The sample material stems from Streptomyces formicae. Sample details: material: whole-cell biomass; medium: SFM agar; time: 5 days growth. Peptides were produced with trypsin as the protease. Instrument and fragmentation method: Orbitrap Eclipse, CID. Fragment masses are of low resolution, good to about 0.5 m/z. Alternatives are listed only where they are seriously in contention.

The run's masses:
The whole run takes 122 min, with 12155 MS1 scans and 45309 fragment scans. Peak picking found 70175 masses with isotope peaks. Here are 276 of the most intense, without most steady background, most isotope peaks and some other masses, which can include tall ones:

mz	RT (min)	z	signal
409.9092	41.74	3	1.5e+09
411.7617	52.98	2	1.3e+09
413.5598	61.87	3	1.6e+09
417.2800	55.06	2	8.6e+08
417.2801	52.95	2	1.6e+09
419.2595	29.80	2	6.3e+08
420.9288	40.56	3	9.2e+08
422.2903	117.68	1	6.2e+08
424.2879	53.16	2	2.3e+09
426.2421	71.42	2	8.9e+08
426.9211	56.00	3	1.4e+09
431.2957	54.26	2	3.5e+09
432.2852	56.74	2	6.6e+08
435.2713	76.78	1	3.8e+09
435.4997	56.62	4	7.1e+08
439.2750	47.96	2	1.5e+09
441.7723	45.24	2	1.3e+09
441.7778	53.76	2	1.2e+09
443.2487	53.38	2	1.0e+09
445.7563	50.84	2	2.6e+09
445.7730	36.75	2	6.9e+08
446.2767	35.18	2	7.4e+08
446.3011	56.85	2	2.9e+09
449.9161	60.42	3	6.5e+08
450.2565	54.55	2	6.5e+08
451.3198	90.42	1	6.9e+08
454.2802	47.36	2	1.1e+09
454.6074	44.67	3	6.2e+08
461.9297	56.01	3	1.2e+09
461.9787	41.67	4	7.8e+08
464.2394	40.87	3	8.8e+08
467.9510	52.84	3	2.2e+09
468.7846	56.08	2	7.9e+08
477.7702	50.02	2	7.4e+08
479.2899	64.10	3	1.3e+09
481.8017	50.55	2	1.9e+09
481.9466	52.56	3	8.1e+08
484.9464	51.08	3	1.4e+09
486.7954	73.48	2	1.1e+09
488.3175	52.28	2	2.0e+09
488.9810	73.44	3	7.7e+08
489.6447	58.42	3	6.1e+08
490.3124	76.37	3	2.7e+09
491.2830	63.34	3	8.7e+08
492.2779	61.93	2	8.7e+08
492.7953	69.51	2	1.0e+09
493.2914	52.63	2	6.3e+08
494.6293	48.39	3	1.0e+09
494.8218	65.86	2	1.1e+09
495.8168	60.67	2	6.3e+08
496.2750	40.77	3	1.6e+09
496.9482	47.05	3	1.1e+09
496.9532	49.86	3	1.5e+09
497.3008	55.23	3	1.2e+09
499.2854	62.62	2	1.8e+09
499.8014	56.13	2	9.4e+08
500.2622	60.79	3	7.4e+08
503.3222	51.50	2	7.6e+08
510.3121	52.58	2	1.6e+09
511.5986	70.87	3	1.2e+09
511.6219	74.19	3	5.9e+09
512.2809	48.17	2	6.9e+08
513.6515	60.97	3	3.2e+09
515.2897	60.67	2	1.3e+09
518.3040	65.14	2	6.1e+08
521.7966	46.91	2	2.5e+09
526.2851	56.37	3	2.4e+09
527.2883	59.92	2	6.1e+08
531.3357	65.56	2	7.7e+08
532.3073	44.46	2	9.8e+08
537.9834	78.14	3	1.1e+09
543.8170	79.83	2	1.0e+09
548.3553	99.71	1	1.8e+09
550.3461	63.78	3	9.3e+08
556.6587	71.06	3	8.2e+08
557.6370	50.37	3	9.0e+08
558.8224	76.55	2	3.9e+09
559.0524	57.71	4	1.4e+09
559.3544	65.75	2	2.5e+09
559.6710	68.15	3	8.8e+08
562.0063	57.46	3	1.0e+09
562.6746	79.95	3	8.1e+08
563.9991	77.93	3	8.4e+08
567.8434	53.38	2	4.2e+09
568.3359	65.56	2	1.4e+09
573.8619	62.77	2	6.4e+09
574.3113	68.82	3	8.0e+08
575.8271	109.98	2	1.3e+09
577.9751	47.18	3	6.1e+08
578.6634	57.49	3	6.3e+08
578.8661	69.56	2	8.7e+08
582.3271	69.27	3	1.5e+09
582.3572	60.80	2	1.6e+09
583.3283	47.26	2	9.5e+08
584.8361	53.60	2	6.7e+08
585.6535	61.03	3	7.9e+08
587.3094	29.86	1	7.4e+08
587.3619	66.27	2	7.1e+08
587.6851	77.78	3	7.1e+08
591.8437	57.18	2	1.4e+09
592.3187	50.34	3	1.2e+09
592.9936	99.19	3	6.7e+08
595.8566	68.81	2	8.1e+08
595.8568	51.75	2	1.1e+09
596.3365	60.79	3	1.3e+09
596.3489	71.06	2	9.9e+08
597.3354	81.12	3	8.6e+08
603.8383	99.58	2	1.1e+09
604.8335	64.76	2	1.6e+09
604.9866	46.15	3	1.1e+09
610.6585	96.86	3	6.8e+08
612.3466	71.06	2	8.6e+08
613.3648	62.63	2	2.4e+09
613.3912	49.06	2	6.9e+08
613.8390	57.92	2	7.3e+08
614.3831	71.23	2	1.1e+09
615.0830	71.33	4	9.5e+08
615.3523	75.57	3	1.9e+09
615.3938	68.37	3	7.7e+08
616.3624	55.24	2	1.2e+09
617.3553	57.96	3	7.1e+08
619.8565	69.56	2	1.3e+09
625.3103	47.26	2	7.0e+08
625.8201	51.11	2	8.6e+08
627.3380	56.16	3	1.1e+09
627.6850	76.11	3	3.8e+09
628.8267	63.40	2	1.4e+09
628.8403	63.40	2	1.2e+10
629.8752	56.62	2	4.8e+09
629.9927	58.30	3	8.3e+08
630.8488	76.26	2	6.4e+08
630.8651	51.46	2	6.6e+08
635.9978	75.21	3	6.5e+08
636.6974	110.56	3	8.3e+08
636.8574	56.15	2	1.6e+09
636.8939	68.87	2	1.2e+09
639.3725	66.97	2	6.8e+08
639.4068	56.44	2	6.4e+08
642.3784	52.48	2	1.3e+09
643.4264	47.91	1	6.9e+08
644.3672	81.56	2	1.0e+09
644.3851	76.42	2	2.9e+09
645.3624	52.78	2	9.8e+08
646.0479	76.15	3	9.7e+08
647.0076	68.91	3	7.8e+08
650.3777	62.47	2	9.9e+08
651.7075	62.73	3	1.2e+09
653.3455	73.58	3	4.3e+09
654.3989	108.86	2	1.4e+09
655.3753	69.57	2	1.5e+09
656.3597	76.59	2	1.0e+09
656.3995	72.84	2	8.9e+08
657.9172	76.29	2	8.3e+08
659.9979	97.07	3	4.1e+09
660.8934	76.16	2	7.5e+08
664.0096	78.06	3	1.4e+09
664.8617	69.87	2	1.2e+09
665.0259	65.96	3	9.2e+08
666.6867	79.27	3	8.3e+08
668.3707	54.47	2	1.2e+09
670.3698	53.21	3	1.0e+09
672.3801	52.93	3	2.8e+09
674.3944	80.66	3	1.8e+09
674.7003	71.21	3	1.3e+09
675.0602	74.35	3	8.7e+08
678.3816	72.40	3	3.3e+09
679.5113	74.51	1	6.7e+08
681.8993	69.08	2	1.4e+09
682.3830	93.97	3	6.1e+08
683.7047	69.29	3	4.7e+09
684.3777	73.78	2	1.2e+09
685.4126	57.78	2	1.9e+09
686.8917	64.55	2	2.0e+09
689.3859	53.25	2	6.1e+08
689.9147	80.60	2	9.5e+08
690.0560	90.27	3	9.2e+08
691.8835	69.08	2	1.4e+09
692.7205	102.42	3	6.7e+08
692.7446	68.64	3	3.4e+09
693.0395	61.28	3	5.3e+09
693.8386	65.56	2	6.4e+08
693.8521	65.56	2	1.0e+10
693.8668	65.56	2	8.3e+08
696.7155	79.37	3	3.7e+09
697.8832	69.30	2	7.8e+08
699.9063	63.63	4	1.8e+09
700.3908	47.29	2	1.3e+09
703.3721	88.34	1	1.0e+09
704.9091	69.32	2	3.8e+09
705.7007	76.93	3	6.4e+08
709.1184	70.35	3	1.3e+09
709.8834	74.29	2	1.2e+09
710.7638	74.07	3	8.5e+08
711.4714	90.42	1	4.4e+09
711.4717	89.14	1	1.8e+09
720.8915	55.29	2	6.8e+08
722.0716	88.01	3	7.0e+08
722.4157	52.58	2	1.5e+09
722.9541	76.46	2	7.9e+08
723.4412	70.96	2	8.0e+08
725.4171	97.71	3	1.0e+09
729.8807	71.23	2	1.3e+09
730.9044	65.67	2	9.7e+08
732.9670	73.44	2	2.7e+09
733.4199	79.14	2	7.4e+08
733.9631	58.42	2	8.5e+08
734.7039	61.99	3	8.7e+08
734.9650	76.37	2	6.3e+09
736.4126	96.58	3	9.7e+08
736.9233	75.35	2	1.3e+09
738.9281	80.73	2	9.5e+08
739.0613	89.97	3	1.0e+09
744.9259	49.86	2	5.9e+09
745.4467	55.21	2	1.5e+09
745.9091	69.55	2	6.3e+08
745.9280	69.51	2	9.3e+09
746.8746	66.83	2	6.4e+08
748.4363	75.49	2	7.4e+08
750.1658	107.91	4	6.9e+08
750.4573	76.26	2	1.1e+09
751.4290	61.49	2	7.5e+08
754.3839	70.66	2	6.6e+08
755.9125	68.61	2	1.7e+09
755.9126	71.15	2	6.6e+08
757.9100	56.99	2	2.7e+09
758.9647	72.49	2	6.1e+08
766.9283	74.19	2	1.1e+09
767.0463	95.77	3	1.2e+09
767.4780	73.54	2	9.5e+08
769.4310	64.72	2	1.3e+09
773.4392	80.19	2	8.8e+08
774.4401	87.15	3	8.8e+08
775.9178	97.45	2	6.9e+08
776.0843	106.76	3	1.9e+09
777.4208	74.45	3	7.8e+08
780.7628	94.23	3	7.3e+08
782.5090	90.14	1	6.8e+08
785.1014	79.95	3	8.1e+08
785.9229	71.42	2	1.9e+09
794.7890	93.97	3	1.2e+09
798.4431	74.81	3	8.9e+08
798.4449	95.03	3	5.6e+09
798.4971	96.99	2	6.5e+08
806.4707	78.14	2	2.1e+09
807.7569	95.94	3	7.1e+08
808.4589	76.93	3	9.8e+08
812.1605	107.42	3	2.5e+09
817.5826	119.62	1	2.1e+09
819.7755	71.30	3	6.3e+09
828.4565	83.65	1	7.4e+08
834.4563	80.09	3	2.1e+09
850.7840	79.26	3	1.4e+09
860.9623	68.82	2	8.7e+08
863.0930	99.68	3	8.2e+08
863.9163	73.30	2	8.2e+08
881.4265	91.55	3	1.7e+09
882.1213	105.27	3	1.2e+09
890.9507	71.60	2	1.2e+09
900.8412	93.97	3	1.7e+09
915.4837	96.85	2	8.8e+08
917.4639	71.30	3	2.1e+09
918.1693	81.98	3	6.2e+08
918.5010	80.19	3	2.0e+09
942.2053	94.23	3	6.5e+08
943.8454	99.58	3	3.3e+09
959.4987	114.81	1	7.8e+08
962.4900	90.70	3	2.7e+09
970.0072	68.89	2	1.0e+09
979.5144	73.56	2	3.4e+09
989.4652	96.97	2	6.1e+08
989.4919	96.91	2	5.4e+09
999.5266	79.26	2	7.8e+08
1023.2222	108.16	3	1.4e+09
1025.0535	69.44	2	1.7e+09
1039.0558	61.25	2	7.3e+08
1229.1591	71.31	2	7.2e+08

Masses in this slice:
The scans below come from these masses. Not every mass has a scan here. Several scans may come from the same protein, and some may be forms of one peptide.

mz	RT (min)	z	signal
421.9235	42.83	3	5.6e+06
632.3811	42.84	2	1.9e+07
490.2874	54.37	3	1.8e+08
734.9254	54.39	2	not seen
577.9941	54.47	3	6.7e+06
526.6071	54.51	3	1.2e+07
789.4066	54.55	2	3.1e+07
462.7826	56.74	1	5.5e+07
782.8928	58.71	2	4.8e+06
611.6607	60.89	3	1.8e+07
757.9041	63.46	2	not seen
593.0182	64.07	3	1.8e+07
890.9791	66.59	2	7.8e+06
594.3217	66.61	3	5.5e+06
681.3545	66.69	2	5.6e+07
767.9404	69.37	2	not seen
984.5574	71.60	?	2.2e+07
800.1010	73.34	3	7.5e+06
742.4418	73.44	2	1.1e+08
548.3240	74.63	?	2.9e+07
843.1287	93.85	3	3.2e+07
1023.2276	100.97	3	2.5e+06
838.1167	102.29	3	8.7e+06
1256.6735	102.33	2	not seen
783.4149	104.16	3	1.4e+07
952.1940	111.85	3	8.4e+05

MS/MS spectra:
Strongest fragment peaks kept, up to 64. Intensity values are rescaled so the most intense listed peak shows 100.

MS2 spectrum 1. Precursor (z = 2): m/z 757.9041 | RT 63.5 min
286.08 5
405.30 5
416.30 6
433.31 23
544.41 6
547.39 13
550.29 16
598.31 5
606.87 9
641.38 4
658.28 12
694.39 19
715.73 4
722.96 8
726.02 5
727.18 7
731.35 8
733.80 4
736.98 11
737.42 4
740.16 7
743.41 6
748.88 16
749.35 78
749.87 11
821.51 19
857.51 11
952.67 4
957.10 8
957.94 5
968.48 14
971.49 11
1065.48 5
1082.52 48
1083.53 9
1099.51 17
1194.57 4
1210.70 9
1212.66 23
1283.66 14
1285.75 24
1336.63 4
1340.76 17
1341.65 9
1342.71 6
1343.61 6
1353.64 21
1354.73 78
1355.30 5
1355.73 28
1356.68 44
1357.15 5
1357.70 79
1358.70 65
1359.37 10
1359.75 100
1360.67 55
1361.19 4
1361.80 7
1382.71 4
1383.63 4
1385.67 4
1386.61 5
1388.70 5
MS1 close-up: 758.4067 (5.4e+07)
Ions assigned:
* 286.08 = y3-NH3
* 405.30 = a1
* 416.30 = y4
* 433.31 = b1
* 544.41 = y5
* 547.39 = b2
* 641.38 = y6-NH3
* 658.28 = y6
* 694.39 = b3
* 749.35 = p-H2O^2
* 821.51 = y7
* 857.51 = b4
* 968.48 = y8
* 971.49 = b5
* 1065.48 = y9-NH3
* 1082.52 = y9
* 1083.53 = y9 13C
* 1099.51 = b6
* 1194.57 = b7-H2O
* 1212.66 = b7
* 1283.66 = b8
* 1340.76 = b9
* 1341.65 = b9 13C
Candidate sequences: {"(+304.21)-QNFYNQLAGR": "very high"}

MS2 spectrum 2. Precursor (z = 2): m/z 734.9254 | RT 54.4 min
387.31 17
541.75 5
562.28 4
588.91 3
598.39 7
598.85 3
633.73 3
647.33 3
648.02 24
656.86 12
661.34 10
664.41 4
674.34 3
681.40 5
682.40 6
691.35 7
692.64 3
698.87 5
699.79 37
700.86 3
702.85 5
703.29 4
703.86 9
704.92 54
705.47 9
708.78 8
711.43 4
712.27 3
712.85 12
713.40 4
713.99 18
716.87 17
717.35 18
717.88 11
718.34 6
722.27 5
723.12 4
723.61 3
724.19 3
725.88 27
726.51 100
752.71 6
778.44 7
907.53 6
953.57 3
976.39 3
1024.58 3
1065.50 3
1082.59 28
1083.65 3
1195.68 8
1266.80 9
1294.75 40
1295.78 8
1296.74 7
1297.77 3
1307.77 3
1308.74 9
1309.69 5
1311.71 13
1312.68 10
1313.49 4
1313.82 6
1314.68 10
Ions assigned:
* 387.31 = y3
* 562.28 = b2
* 648.02 = b8^2
* 674.34 = b3-NH3
* 691.35 = b3
* 725.88 = p-H2O^2
* 778.44 = y6
* 907.53 = y7
* 953.57 = b5
* 1065.50 = b6-NH3
* 1082.59 = b6
* 1083.65 = b6 13C
* 1195.68 = b7
* 1266.80 = a8
* 1294.75 = b8
* 1295.78 = b8 13C
Candidate sequences: {"(+304.21)-TREYVEIVR": "very high"}

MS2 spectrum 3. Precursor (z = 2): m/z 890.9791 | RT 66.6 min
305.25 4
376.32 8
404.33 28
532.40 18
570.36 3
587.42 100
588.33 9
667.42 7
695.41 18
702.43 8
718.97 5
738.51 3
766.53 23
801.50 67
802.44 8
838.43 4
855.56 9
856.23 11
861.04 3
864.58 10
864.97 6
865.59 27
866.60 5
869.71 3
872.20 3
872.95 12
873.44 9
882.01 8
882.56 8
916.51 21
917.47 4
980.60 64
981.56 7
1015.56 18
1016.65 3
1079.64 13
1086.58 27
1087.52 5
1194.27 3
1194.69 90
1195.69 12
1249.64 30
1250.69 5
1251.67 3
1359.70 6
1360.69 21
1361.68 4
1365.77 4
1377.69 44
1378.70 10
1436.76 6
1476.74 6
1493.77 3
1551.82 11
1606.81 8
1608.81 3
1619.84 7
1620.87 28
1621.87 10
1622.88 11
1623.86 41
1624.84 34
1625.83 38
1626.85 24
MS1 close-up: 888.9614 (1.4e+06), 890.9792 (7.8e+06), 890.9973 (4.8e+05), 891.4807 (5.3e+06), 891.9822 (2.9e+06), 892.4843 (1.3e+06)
Ions assigned:
* 376.32 = a1
* 404.33 = b1
* 532.40 = b2
* 570.36 = y6-NH3
* 587.42 = y6
* 588.33 = y6 13C
* 667.42 = a3
* 695.41 = b3
* 702.43 = y7
* 738.51 = a4
* 766.53 = b4
* 801.50 = y8
* 802.44 = y8 13C
* 865.59 = b5
* 866.60 = b5 13C
* 882.01 = p-H2O^2
* 916.51 = y9
* 917.47 = y9 13C
* 980.60 = b6
* 981.56 = b6 13C
* 1015.56 = y10
* 1016.65 = y10 13C
* 1079.64 = b7
* 1086.58 = y11
* 1087.52 = y11 13C
* 1194.69 = b8
* 1195.69 = b8 13C
* 1249.64 = y12
* 1250.69 = y12 13C
* 1251.67 = b9
* 1359.70 = y13-H2O
* 1360.69 = y13-NH3
* 1361.68 = y13-NH3 13C
* 1365.77 = b10
* 1377.69 = y13
* 1378.70 = y13 13C
* 1436.76 = b11
* 1476.74 = b12-NH3
* 1493.77 = b12
* 1606.81 = b13
Candidate sequences: {"(+304.21)-VQYAVDVDGNAGLR": "very high"}

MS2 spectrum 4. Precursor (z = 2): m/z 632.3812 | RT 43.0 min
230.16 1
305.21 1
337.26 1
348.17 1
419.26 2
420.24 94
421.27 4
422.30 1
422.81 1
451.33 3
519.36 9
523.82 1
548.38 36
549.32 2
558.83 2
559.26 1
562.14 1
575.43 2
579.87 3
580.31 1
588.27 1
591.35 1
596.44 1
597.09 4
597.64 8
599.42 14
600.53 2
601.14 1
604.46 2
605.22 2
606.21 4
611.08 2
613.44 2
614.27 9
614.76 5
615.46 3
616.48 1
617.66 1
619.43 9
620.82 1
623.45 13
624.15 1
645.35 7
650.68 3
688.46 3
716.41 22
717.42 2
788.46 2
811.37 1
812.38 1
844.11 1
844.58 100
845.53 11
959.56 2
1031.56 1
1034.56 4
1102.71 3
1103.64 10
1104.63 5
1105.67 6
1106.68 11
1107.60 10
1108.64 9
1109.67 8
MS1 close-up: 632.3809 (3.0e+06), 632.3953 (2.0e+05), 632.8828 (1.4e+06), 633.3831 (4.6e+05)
Ions assigned:
* 420.24 = b1
* 421.27 = b1 13C
* 451.33 = y1
* 548.38 = y2 or b3
* 619.43 = b4
* 623.45 = p-H2O^2
* 645.35 = y3
* 688.46 = a5
* 716.41 = b5 or y4
* 844.58 = y6
* 845.53 = y6 13C
Candidate sequences: {"(+304.21)-DGAAPPK(+304.21)": "moderate"}

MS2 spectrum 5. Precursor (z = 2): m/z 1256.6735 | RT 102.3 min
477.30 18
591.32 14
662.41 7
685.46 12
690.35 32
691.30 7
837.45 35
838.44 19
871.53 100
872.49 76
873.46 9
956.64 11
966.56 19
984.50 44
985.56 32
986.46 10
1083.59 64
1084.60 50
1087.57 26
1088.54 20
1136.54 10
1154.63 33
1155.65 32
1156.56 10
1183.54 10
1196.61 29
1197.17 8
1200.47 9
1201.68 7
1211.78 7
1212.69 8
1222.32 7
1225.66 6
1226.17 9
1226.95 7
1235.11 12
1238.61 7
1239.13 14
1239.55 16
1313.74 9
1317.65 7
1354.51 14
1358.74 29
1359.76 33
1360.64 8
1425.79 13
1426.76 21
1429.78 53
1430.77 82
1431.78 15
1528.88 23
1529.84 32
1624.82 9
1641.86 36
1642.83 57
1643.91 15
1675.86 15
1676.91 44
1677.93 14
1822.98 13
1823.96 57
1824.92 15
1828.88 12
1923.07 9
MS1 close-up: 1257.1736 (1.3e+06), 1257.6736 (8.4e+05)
Ions assigned:
* 477.30 = b2
* 591.32 = b3
* 662.41 = a4
* 685.46 = y6
* 690.35 = b4
* 691.30 = b4 13C
* 837.45 = b5
* 838.44 = b5 13C
* 871.53 = y8
* 956.64 = a6
* 966.56 = b6-H2O
* 984.50 = b6
* 985.56 = b6 13C
* 1083.59 = b7
* 1084.60 = b7 13C
* 1087.57 = y10
* 1088.54 = y10 13C
* 1136.54 = b8-H2O
* 1154.63 = b8
* 1238.61 = b9-NH3
* 1358.74 = y13
* 1425.79 = b11
* 1429.78 = y14
* 1528.88 = y15
* 1624.82 = b13-NH3
* 1641.86 = b13
* 1675.86 = y16
* 1822.98 = y17
* 1923.07 = b16-H2O
Candidate sequences: {"(+304.21)-GDNVFFVATGITDGELLQGVR": "very high"}

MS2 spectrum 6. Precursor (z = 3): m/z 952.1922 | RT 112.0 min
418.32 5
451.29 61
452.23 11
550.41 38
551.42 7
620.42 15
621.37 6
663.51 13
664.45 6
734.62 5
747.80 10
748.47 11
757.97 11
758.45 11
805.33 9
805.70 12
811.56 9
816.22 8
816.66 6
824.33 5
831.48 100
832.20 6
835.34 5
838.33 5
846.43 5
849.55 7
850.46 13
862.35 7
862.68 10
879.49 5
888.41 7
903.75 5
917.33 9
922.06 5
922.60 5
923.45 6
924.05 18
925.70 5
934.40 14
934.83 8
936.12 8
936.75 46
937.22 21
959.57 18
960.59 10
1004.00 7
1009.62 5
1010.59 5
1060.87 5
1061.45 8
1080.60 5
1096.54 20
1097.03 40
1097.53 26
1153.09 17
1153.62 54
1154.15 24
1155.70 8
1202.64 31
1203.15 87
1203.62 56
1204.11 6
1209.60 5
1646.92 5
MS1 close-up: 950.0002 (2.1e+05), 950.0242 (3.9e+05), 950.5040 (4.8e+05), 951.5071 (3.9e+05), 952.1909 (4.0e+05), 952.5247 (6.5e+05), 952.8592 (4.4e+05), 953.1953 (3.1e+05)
Ions assigned:
* 418.32 = b1
* 451.29 = y1
* 452.23 = y1 13C
* 550.41 = y2
* 551.42 = y2 13C
* 620.42 = b3
* 621.37 = b3 13C
* 663.51 = y3
* 664.45 = y3 13C
* 734.62 = y4
* 757.97 = b11-H2O^2
* 846.43 = b5
* 849.55 = y5
* 850.46 = y12^2
* 923.45 = b14^2
* 959.57 = b6
* 960.59 = b6 13C
* 1004.00 = b15^2
* 1009.62 = y6
* 1080.60 = y7
* 1097.03 = b17^2
* 1153.09 = b18^2
* 1155.70 = b8
* 1202.64 = b19^2
* 1209.60 = y8
Candidate sequences: {"(+304.21)-LAMPELPVETFIEAC(+57.02)DALVK(+304.21)": "very high"}

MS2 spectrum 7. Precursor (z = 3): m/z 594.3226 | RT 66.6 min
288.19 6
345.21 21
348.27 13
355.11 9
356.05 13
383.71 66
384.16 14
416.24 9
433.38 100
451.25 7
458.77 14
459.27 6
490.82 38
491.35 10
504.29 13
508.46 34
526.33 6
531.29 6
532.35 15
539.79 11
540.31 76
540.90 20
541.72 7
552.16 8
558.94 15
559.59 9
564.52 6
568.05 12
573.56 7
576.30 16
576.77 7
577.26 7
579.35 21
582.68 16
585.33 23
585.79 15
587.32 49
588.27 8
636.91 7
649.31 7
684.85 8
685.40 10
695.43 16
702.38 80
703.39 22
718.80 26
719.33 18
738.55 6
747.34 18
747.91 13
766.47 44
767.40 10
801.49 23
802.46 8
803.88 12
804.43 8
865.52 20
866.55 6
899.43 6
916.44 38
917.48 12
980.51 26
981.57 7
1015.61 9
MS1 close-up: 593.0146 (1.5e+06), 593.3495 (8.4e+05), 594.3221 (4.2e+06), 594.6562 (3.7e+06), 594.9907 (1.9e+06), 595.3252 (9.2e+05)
Same neutral mass as scan 3, in a different charge state and at about the same time. Shared peaks include scan 3's b4, b5, b6, y6, y7, y8, y9 and y10.
Ions assigned:
* 288.19 = y2
* 345.21 = y3
* 383.71 = b4^2
* 416.24 = y4
* 433.38 = b5^2
* 458.77 = y9^2
* 490.82 = b6^2
* 504.29 = a2
* 508.46 = y10^2
* 531.29 = b7-H2O^2
* 532.35 = b2
* 540.31 = b7^2
* 587.32 = y6
* 588.27 = y6 13C
* 695.43 = b3
* 702.38 = y7
* 703.39 = y7 13C
* 718.80 = b11^2
* 747.34 = b12^2
* 766.47 = b4
* 767.40 = b4 13C
* 801.49 = y8
* 802.46 = y8 13C
* 803.88 = b13^2
* 865.52 = b5
* 866.55 = b5 13C
* 899.43 = y9-NH3
* 916.44 = y9
* 917.48 = y9 13C
* 980.51 = b6
* 981.57 = b6 13C
* 1015.61 = y10
Candidate sequences: {"(+304.21)-VQYAVDVDGNAGLR": "very high"}

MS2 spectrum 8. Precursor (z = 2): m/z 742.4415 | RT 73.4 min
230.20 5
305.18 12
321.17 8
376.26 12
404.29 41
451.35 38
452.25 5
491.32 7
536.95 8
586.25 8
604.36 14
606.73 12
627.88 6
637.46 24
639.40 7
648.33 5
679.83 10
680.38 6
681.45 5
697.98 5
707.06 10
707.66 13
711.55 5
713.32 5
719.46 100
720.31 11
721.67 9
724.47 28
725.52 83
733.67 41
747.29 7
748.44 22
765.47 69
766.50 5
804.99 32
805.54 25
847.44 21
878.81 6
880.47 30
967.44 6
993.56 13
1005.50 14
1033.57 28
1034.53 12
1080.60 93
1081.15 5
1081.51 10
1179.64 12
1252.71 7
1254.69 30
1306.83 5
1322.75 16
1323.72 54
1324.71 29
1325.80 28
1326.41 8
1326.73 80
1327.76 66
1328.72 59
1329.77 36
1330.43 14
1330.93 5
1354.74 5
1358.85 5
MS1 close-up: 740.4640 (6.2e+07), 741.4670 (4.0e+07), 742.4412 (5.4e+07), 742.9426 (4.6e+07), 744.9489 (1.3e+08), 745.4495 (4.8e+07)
Ions assigned:
* 376.26 = a1
* 404.29 = b1
* 451.35 = y1
* 452.25 = y1 13C
* 491.32 = b2
* 586.25 = b3-H2O
* 604.36 = b3
* 637.46 = y2
* 719.46 = b4
* 720.31 = b4 13C
* 733.67 = p-H2O^2
* 748.44 = y3-NH3
* 765.47 = y3
* 766.50 = y3 13C
* 847.44 = b5
* 880.47 = y4
* 993.56 = y5
* 1033.57 = b6
* 1034.53 = b6 13C
* 1080.60 = y6
Candidate sequences: {"(+304.21)-VSIDQWK(+304.21)": "very high"}

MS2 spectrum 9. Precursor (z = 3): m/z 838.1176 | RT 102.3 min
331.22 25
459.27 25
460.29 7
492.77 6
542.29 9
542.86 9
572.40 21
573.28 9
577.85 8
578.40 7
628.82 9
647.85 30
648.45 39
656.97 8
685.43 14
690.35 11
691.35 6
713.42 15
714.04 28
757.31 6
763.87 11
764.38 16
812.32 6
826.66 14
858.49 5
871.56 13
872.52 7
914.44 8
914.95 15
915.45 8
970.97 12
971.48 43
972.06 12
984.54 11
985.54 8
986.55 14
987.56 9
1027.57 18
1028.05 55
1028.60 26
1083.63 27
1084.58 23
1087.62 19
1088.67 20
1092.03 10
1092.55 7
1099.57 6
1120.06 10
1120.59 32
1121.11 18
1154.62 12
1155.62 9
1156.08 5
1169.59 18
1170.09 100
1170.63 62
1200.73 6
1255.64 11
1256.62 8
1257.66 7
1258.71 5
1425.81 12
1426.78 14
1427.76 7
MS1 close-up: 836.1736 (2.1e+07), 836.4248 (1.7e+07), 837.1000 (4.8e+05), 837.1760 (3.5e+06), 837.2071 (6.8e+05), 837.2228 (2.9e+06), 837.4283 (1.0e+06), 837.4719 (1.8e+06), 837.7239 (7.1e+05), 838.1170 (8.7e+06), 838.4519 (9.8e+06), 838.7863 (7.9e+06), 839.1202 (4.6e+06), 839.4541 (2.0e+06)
Same neutral mass as scan 5, in a different charge state and at about the same time. The peaks in common include scan 5's b4, b6, b7, b8, b11, y6, y8 and y10.
Ions assigned:
* 331.22 = y3
* 459.27 = y4
* 460.29 = y4 13C
* 492.77 = b6^2
* 572.40 = y5
* 577.85 = b8^2
* 647.85 = b10-H2O^2
* 656.97 = b10^2
* 685.43 = y6
* 690.35 = b4
* 691.35 = b4 13C
* 713.42 = b11^2
* 763.87 = b12^2
* 812.32 = b13-H2O^2
* 871.56 = y8
* 872.52 = y8 13C
* 914.95 = b15^2
* 971.48 = b16^2
* 984.54 = b6
* 985.54 = b6 13C
* 986.55 = y9
* 987.56 = y9 13C
* 1027.57 = b17^2
* 1083.63 = b7
* 1084.58 = b7 13C
* 1087.62 = y10
* 1120.06 = b19^2
* 1154.62 = b8
* 1155.62 = b8 13C
* 1170.09 = b20^2
* 1200.73 = y11
* 1255.64 = b9
* 1256.62 = b9 13C
* 1425.81 = b11
Candidate sequences: {"(+304.21)-GDNVFFVATGITDGELLQGVR": "very high"}

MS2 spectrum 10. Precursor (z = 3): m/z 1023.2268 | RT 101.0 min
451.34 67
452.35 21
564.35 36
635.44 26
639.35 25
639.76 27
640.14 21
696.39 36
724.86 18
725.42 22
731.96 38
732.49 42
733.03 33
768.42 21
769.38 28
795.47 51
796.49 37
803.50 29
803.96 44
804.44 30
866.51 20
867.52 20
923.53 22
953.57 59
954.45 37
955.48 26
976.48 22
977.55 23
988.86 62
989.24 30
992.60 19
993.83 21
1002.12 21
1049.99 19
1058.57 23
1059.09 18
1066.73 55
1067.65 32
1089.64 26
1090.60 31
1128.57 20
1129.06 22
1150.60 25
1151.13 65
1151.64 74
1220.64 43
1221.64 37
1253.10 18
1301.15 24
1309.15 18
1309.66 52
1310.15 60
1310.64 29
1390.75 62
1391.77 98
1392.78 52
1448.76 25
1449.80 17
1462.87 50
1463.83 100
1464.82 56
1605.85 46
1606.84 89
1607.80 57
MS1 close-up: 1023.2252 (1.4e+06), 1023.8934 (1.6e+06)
Ions assigned:
* 451.34 = y1
* 452.35 = y1 13C
* 564.35 = y2 or a3
* 635.44 = y3
* 639.35 = b10^2
* 724.86 = b12^2
* 731.96 = y11^2
* 795.47 = y4
* 803.50 = b14^2
* 866.51 = y5
* 953.57 = y6
* 954.45 = y6 13C
* 976.48 = b7
* 992.60 = b18-H2O^2
* 1066.73 = y7
* 1067.65 = y7 13C
* 1089.64 = b8
* 1128.57 = b21-H2O^2 or b21-NH3^2
* 1220.64 = b9
* 1221.64 = b9 13C
* 1253.10 = b23^2
* 1309.66 = b24^2
* 1390.75 = b11
* 1462.87 = y11
* 1605.85 = b14
Candidate sequences: {"(+304.21)-EGTGVDLLMGIGGTPEGIISAC(+57.02)AIK(+304.21)": "very high"}

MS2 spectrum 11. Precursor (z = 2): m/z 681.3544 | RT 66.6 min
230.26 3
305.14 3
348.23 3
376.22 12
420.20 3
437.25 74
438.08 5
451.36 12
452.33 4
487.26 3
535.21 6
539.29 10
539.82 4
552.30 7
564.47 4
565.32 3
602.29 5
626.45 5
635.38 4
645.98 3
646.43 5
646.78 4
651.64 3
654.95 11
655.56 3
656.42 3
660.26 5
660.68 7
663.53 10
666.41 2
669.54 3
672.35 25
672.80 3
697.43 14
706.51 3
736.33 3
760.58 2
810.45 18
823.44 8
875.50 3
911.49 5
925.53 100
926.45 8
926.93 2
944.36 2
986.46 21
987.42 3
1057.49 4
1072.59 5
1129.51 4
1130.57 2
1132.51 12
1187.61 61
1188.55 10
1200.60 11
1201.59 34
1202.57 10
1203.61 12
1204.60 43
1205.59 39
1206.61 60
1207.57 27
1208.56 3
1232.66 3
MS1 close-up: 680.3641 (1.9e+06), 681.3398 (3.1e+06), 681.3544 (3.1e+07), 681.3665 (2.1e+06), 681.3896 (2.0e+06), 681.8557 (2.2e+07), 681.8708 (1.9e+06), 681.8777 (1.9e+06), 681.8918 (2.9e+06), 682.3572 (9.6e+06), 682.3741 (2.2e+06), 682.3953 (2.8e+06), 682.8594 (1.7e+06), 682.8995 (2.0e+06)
Ions assigned:
* 348.23 = a1
* 376.22 = b1
* 420.20 = y3-NH3
* 437.25 = y3
* 438.08 = y3 13C
* 535.21 = y4-NH3
* 539.29 = b2
* 552.30 = y4
* 626.45 = b3
* 672.35 = p-H2O^2
* 697.43 = b4
* 736.33 = y6
* 810.45 = b5
* 823.44 = y7
* 925.53 = b6
* 926.45 = b6 13C
* 986.46 = y8
* 987.42 = y8 13C
* 1072.59 = b7
* 1187.61 = b8
* 1188.55 = b8 13C
Candidate sequences: {"(+304.21)-AYSAIDFDR": "very high"}

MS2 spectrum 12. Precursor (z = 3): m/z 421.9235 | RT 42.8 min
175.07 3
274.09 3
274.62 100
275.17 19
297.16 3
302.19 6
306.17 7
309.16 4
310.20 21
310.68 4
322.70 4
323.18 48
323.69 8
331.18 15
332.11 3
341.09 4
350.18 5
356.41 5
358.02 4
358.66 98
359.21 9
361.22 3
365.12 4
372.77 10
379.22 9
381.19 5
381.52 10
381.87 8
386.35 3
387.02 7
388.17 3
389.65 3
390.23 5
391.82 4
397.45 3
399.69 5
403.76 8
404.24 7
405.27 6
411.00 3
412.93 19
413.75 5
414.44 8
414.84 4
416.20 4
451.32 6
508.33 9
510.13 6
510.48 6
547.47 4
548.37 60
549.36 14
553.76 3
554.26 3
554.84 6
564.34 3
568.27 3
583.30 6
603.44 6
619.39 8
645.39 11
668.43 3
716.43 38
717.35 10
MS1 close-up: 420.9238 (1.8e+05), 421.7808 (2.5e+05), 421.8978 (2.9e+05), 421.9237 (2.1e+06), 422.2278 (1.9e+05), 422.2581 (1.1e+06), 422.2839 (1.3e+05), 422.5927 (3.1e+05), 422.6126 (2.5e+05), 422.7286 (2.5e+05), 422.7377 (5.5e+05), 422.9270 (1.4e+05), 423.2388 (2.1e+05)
Ions assigned:
* 274.62 = y2^2 or b3^2
* 310.20 = b4^2
* 323.18 = y3^2
* 358.66 = y4^2 or b5^2
* 451.32 = y1
* 548.37 = y2
* 549.36 = y2 13C
* 619.39 = b4
* 645.39 = y3
* 716.43 = b5 or y4
Candidate sequences: {"(+304.21)-DGAAPPK(+304.21)": "high"}

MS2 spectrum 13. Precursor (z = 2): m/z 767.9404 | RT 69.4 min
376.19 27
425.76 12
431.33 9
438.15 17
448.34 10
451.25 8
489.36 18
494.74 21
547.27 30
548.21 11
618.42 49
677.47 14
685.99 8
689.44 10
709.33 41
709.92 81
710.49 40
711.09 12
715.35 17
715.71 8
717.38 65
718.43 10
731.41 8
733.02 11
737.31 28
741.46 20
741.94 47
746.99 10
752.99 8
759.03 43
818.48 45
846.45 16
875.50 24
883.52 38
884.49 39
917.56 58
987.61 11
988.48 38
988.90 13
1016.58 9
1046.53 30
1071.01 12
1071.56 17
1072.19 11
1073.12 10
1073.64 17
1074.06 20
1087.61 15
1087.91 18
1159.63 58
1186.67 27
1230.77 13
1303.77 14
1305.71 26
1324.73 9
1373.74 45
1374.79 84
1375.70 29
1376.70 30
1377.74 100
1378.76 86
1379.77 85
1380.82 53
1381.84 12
Ions assigned:
* 376.19 = b1
* 448.34 = y4
* 489.36 = b2
* 547.27 = y5
* 548.21 = y5 13C
* 618.42 = b3
* 689.44 = b4
* 717.38 = y7
* 718.43 = y7 13C
* 759.03 = p-H2O^2
* 818.48 = b5
* 846.45 = y8
* 875.50 = b6
* 917.56 = y9
* 988.48 = b7
* 1046.53 = y10
* 1087.61 = b8
* 1159.63 = y11
* 1186.67 = b9
Candidate sequences: {"(+304.21)-ALEAEGLVVSSR": "very high"}

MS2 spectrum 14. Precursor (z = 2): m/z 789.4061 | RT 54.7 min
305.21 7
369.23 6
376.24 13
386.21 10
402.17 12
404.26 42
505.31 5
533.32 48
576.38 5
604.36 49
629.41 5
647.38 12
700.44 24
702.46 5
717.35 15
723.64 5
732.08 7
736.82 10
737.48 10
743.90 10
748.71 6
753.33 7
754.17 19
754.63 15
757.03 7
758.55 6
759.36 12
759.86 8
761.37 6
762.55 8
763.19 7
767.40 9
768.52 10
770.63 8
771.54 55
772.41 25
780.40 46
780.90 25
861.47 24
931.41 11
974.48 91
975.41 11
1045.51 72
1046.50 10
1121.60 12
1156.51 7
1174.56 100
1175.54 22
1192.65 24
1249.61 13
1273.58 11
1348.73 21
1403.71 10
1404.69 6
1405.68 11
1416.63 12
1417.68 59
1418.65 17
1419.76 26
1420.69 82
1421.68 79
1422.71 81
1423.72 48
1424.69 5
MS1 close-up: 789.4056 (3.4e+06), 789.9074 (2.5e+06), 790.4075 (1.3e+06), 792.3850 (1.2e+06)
Ions assigned:
* 369.23 = y4-NH3
* 376.24 = a1
* 386.21 = y4
* 404.26 = b1
* 505.31 = a2
* 533.32 = b2
* 576.38 = a3
* 604.36 = b3
* 700.44 = y7-NH3
* 717.35 = y7
* 780.40 = p-H2O^2
* 861.47 = b5
* 974.48 = y9
* 975.41 = y9 13C
* 1045.51 = y10
* 1046.50 = y10 13C
* 1121.60 = b7
* 1156.51 = y11-H2O
* 1174.56 = y11
* 1175.54 = y11 13C
* 1192.65 = b8
* 1249.61 = b9
* 1403.71 = b11
* 1404.69 = b11 13C
Candidate sequences: {"(+304.21)-VEAPC(+57.02)PYAGPGR": "very high"}

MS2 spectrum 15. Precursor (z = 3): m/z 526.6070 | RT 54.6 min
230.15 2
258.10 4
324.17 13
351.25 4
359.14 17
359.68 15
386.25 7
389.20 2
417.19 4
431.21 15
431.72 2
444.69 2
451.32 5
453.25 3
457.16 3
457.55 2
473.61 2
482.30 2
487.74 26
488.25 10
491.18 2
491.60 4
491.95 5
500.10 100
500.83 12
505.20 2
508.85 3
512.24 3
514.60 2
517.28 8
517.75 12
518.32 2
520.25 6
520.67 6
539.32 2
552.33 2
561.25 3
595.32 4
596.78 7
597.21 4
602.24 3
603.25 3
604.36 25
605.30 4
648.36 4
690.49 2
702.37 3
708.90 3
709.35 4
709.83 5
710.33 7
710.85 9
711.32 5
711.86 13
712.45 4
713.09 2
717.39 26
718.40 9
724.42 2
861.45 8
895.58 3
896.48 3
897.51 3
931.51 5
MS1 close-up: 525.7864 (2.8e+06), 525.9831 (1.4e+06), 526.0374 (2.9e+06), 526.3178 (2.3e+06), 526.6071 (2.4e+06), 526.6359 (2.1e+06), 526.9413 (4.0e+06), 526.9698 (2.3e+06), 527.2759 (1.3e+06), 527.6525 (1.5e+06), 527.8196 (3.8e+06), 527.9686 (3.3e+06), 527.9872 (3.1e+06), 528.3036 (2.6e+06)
Same neutral mass as scan 14, in a different charge state and at about the same time. Recurring here: that scan's b3, b5, y4 and y7.
Ions assigned:
* 359.14 = y7^2
* 386.25 = y4
* 457.16 = y5
* 487.74 = y9^2
* 604.36 = b3
* 605.30 = b3 13C
* 717.39 = y7
* 718.40 = y7 13C
* 861.45 = b5
Candidate sequences: {"(+304.21)-VEAPC(+57.02)PYAGPGR": "high"}

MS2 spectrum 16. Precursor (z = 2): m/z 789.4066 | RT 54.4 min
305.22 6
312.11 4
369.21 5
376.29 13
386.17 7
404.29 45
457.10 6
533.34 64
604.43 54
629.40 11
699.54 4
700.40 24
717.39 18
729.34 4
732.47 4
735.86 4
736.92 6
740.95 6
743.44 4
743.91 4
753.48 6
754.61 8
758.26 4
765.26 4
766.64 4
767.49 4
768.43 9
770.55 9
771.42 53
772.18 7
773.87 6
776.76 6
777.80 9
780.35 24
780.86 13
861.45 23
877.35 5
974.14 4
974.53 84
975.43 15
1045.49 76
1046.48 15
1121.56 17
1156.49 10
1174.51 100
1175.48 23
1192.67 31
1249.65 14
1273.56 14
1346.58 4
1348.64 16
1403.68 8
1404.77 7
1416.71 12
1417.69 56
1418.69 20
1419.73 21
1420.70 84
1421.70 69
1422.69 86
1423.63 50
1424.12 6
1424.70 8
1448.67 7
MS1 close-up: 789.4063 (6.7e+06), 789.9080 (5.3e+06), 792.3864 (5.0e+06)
Same neutral mass as scan 15, in a different charge state and at about the same time. The peaks in common include that scan's b3, b5, y4 and y7.
Ions assigned:
* 312.11 = y3-NH3
* 369.21 = y4-NH3
* 376.29 = a1
* 386.17 = y4
* 404.29 = b1
* 533.34 = b2
* 604.43 = b3
* 700.40 = y7-NH3
* 717.39 = y7
* 780.35 = p-H2O^2
* 861.45 = b5
* 877.35 = y8
* 974.53 = y9
* 975.43 = y9 13C
* 1045.49 = y10
* 1046.48 = y10 13C
* 1121.56 = b7
* 1156.49 = y11-H2O
* 1174.51 = y11
* 1175.48 = y11 13C
* 1192.67 = b8
* 1249.65 = b9
* 1346.58 = b10
* 1403.68 = b11
* 1404.77 = b11 13C
Candidate sequences: {"(+304.21)-VEAPC(+57.02)PYAGPGR": "very high"}

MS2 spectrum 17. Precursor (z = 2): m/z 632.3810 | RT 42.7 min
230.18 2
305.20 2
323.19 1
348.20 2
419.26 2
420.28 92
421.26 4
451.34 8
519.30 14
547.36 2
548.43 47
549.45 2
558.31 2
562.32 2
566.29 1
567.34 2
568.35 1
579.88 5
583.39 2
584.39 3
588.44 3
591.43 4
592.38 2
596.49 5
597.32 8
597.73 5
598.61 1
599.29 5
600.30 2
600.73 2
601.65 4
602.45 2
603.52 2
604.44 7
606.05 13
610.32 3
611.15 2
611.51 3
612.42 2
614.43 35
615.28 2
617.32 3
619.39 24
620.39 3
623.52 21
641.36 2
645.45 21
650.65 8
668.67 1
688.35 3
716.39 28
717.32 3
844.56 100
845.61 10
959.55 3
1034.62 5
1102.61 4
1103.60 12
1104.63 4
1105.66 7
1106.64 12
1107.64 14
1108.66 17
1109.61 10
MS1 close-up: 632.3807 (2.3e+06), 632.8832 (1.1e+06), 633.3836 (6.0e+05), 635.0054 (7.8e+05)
The same neutral mass as scan 12, in a different charge state and at about the same time. Recurring here: that scan's b4, y1, y2 and y3.
Ions assigned:
* 420.28 = b1
* 421.26 = b1 13C
* 451.34 = y1
* 548.43 = y2
* 549.45 = y2 13C
* 591.43 = a4
* 619.39 = b4
* 620.39 = b4 13C
* 623.52 = p-H2O^2
* 645.45 = y3
* 688.35 = a5
* 716.39 = b5
* 717.32 = b5 13C
* 844.56 = y6
* 845.61 = y6 13C
Candidate sequences: {"(+304.21)-DGAAPPK(+304.21)": "high"}

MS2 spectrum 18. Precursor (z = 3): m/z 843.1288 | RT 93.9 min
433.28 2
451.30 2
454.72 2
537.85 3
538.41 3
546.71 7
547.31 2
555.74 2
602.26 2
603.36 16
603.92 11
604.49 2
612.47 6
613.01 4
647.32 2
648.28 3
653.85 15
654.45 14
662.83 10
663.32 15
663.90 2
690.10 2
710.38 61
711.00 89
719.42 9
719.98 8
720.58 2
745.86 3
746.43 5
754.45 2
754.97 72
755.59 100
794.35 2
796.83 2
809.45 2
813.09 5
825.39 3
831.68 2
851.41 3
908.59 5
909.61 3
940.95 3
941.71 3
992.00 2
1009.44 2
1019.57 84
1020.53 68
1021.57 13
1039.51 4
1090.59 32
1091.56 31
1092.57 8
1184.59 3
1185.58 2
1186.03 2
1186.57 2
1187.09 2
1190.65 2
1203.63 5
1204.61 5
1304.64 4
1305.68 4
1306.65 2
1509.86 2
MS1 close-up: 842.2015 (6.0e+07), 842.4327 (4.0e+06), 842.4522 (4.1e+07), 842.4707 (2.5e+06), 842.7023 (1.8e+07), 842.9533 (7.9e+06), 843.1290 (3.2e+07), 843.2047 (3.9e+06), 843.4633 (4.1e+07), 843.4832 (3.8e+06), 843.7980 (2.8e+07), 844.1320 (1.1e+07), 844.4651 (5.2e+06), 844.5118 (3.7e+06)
Ions assigned:
* 433.28 = y3
* 653.85 = b11-H2O^2
* 662.83 = b11^2
* 710.38 = b12-H2O^2
* 719.42 = b12^2
* 754.97 = b13^2
* 794.35 = y6
* 809.45 = b6
* 851.41 = y7
* 908.59 = b7
* 909.61 = b7 13C
* 1019.57 = y9
* 1020.53 = y9 13C
* 1090.59 = y10
* 1203.63 = y11
* 1304.64 = y12
* 1305.68 = y12 13C
Candidate sequences: {"(+304.21)-AYAAAGVTTLTLAPAGFTLEER": "very high"}

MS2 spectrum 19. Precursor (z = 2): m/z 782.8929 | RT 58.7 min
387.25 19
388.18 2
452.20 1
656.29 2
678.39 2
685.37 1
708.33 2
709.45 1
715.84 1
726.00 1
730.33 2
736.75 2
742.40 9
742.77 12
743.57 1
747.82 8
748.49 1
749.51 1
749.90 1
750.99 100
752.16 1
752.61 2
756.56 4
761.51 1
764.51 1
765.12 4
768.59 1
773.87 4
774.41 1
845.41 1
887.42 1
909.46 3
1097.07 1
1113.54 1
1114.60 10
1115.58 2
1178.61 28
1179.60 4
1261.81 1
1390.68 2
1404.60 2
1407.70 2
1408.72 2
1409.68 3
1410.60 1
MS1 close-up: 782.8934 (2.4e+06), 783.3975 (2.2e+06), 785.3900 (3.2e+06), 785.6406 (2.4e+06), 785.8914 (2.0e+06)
Ions assigned:
* 387.25 = y3
* 388.18 = y3 13C
* 656.29 = y6
* 773.87 = p-H2O^2
* 909.46 = b5
* 1178.61 = b8
* 1179.60 = b8 13C
* 1390.68 = b10
Candidate sequences: {"(+304.21)-M(+15.99)LLAC(+57.02)PGDPDR": "very high"}

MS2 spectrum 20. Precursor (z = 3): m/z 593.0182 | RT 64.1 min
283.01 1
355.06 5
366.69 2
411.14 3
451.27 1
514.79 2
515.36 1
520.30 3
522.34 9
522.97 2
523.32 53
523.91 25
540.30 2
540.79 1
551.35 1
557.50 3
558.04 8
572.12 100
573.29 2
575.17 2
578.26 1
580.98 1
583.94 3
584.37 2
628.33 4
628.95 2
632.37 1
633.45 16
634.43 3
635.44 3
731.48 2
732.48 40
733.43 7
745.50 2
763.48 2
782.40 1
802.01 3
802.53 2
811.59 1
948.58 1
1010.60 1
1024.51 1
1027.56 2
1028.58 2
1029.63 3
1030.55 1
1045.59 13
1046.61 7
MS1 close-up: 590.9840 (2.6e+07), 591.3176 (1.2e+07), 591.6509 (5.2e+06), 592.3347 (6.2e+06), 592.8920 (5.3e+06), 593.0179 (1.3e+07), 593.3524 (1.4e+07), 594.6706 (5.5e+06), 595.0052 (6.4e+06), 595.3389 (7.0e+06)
Ions assigned:
* 520.30 = b3
* 522.34 = y4
* 523.32 = y9^2
* 572.12 = b9^2
* 628.33 = b10^2
* 633.45 = b4
* 634.43 = b4 13C
* 635.44 = y5
* 732.48 = b5
* 733.43 = b5 13C
* 763.48 = y6
* 802.01 = b13^2
* 948.58 = y8
* 1028.58 = y9-NH3
* 1045.59 = y9
* 1046.61 = y9 13C
Candidate sequences: {"(+304.21)-SGALVPGQQLPHIR": "very high"}

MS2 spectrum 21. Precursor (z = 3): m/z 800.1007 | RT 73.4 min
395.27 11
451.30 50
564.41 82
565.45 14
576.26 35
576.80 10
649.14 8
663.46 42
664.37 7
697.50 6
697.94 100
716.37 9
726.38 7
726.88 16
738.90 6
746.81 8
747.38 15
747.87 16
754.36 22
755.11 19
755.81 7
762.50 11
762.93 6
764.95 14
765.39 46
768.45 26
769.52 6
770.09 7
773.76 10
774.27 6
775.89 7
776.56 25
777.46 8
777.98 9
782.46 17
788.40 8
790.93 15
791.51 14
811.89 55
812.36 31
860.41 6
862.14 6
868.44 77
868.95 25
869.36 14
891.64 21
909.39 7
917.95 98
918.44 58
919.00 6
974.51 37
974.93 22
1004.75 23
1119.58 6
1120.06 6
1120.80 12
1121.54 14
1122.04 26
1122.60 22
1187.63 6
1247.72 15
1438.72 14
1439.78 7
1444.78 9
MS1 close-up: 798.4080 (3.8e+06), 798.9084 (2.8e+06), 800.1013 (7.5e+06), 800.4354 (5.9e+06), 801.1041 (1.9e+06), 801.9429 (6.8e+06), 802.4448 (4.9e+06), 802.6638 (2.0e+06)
Ions assigned:
* 395.27 = b4^2
* 451.30 = y1
* 564.41 = y2
* 565.45 = y2 13C
* 576.26 = b7^2
* 663.46 = y3
* 664.37 = y3 13C
* 697.94 = b10^2
* 716.37 = y11-H2O^2
* 754.36 = b11^2
* 776.56 = y4
* 777.46 = y4 13C
* 811.89 = b12^2
* 868.44 = b13^2
* 891.64 = y5
* 917.95 = b14^2
* 974.51 = b15^2
* 1004.75 = y6
* 1119.58 = y7
* 1247.72 = y9
Candidate sequences: {"(+304.21)-RVNDC(+57.02)SDAGDIDLVLK(+304.21)": "very high"}

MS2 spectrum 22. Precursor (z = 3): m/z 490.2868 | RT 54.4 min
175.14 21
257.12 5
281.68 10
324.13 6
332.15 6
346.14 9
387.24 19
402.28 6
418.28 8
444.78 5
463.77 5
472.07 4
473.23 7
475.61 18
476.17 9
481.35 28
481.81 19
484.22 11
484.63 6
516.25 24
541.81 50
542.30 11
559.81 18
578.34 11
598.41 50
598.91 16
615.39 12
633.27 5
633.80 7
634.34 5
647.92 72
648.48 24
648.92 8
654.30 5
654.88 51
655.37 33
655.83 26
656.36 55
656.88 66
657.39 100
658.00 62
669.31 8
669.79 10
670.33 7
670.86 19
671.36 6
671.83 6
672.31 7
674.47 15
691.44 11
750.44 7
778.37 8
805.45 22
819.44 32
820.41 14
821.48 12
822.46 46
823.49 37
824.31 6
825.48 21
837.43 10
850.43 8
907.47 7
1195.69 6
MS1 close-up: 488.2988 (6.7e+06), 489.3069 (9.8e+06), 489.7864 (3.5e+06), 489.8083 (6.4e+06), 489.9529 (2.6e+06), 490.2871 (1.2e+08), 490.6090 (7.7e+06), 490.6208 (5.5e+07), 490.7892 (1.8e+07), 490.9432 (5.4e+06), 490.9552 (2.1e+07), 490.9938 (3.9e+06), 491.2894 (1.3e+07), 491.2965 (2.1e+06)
The same neutral mass as scan 2, at another charge and at about the same time. The peaks in common include that scan's b3, b7, b8^2, y3, y6 and y7.
Ions assigned:
* 175.14 = y1
* 257.12 = y2-NH3
* 281.68 = b2^2
* 346.14 = b3^2
* 387.24 = y3
* 484.22 = p-H2O^3
* 516.25 = y4
* 541.81 = b6^2
* 598.41 = b7^2
* 615.39 = y5
* 647.92 = b8^2
* 674.47 = b3-NH3
* 691.44 = b3
* 778.37 = y6
* 837.43 = b4-NH3
* 907.47 = y7
* 1195.69 = b7
Candidate sequences: {"(+304.21)-TREYVEIVR": "very high"}

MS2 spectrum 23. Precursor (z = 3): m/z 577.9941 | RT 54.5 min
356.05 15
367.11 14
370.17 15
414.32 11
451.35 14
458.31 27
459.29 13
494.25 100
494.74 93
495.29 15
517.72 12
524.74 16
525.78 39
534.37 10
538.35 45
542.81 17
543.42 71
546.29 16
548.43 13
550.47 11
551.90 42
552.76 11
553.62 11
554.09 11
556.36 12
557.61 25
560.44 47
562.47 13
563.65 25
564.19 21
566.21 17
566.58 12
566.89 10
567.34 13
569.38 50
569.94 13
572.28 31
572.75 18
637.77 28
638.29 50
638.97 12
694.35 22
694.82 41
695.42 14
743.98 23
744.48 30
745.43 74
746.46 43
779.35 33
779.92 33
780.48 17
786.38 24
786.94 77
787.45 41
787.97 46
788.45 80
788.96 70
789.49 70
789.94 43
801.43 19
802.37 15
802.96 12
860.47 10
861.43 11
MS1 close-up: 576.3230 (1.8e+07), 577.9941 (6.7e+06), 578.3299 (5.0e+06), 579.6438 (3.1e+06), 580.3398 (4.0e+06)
Ions assigned: none
Candidate sequences: no peptide assigned

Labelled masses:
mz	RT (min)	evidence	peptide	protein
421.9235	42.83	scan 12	(+304.21)-DGAAPPK(+304.21)	exo-alpha-sialidase (A0A291QJD6)
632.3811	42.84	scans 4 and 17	(+304.21)-DGAAPPK(+304.21)	exo-alpha-sialidase (A0A291QJD6)
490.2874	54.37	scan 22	(+304.21)-TREYVEIVR	Putative ATP/GTP-binding protein (A0A291Q429)
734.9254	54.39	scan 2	(+304.21)-TREYVEIVR	Putative ATP/GTP-binding protein (A0A291Q429)
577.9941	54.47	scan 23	unassigned	-
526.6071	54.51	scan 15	(+304.21)-VEAPC(+57.02)PYAGPGR	RNA methyltransferase, TrmA family (A0A291QHQ1)
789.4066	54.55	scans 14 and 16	(+304.21)-VEAPC(+57.02)PYAGPGR	RNA methyltransferase, TrmA family (A0A291QHQ1)
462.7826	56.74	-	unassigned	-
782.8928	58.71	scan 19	(+304.21)-M(+15.99)LLAC(+57.02)PGDPDR	exo-alpha-sialidase (A0A291QJD6)
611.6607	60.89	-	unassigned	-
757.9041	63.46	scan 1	(+304.21)-QNFYNQLAGR	Putative ATP/GTP-binding protein (A0A291Q429)
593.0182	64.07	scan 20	(+304.21)-SGALVPGQQLPHIR	Transcriptional regulator, GntR family (A0A291QAY7)
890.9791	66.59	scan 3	(+304.21)-VQYAVDVDGNAGLR	RNA methyltransferase, TrmA family (A0A291QHQ1)
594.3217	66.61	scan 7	(+304.21)-VQYAVDVDGNAGLR	RNA methyltransferase, TrmA family (A0A291QHQ1)
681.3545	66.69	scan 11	(+304.21)-AYSAIDFDR	Fructose-1,6-bisphosphatase (A0A291QEP9)
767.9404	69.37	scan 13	(+304.21)-ALEAEGLVVSSR	Transcriptional regulator, GntR family (A0A291QAY7)
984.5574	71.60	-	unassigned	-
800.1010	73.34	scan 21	(+304.21)-RVNDC(+57.02)SDAGDIDLVLK(+304.21)	exo-alpha-sialidase (A0A291QJD6)
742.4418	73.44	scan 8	(+304.21)-VSIDQWK(+304.21)	Branched-chain-amino-acid aminotransferase (A0A291QG77)
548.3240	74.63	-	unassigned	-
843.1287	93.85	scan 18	(+304.21)-AYAAAGVTTLTLAPAGFTLEER	Putative ATP/GTP-binding protein (A0A291Q429)
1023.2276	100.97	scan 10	(+304.21)-EGTGVDLLMGIGGTPEGIISAC(+57.02)AIK(+304.21)	Fructose-1,6-bisphosphatase (A0A291QEP9)
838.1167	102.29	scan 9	(+304.21)-GDNVFFVATGITDGELLQGVR	Fructose-1,6-bisphosphatase (A0A291QEP9)
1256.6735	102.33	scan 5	(+304.21)-GDNVFFVATGITDGELLQGVR	Fructose-1,6-bisphosphatase (A0A291QEP9)
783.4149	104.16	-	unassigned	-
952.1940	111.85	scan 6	(+304.21)-LAMPELPVETFIEAC(+57.02)DALVK(+304.21)	Branched-chain-amino-acid aminotransferase (A0A291QG77)

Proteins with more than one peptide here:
- Scans 1, 2, 18 and 22: 3 peptides of Putative ATP/GTP-binding protein (KY5_1502c, A0A291Q429). These scans cover residues 116-124, 255-264 and 313-334 of its 351 residues.
- Scans 3, 7, 14, 15 and 16: 2 peptides of RNA methyltransferase, TrmA family (KY5_6029, A0A291QHQ1). These scans cover residues 92-103 and 166-179 of its 457 residues.
- Scans 5, 9, 10 and 11: 3 peptides of Fructose-1,6-bisphosphatase (KY5_5173c, A0A291QEP9). These scans cover residues 215-239, 279-299 and 333-341 of its 343 residues.
- Scans 6 and 8: 2 peptides of Branched-chain-amino-acid aminotransferase (KY5_5691, A0A291QG77). These scans cover residues 108-127 and 287-293 of its 363 residues.
- Scans 12, 17, 19 and 21: 3 peptides of exo-alpha-sialidase (KY5_6912c, A0A291QJD6). These scans cover residues 78-93, 321-331 and 509-515 of its 626 residues. Scan 4 may belong here too.
- Scans 13 and 20: 2 peptides of Transcriptional regulator, GntR family (KY5_3710c, A0A291QAY7). These scans cover residues 18-31 and 50-61 of its 264 residues.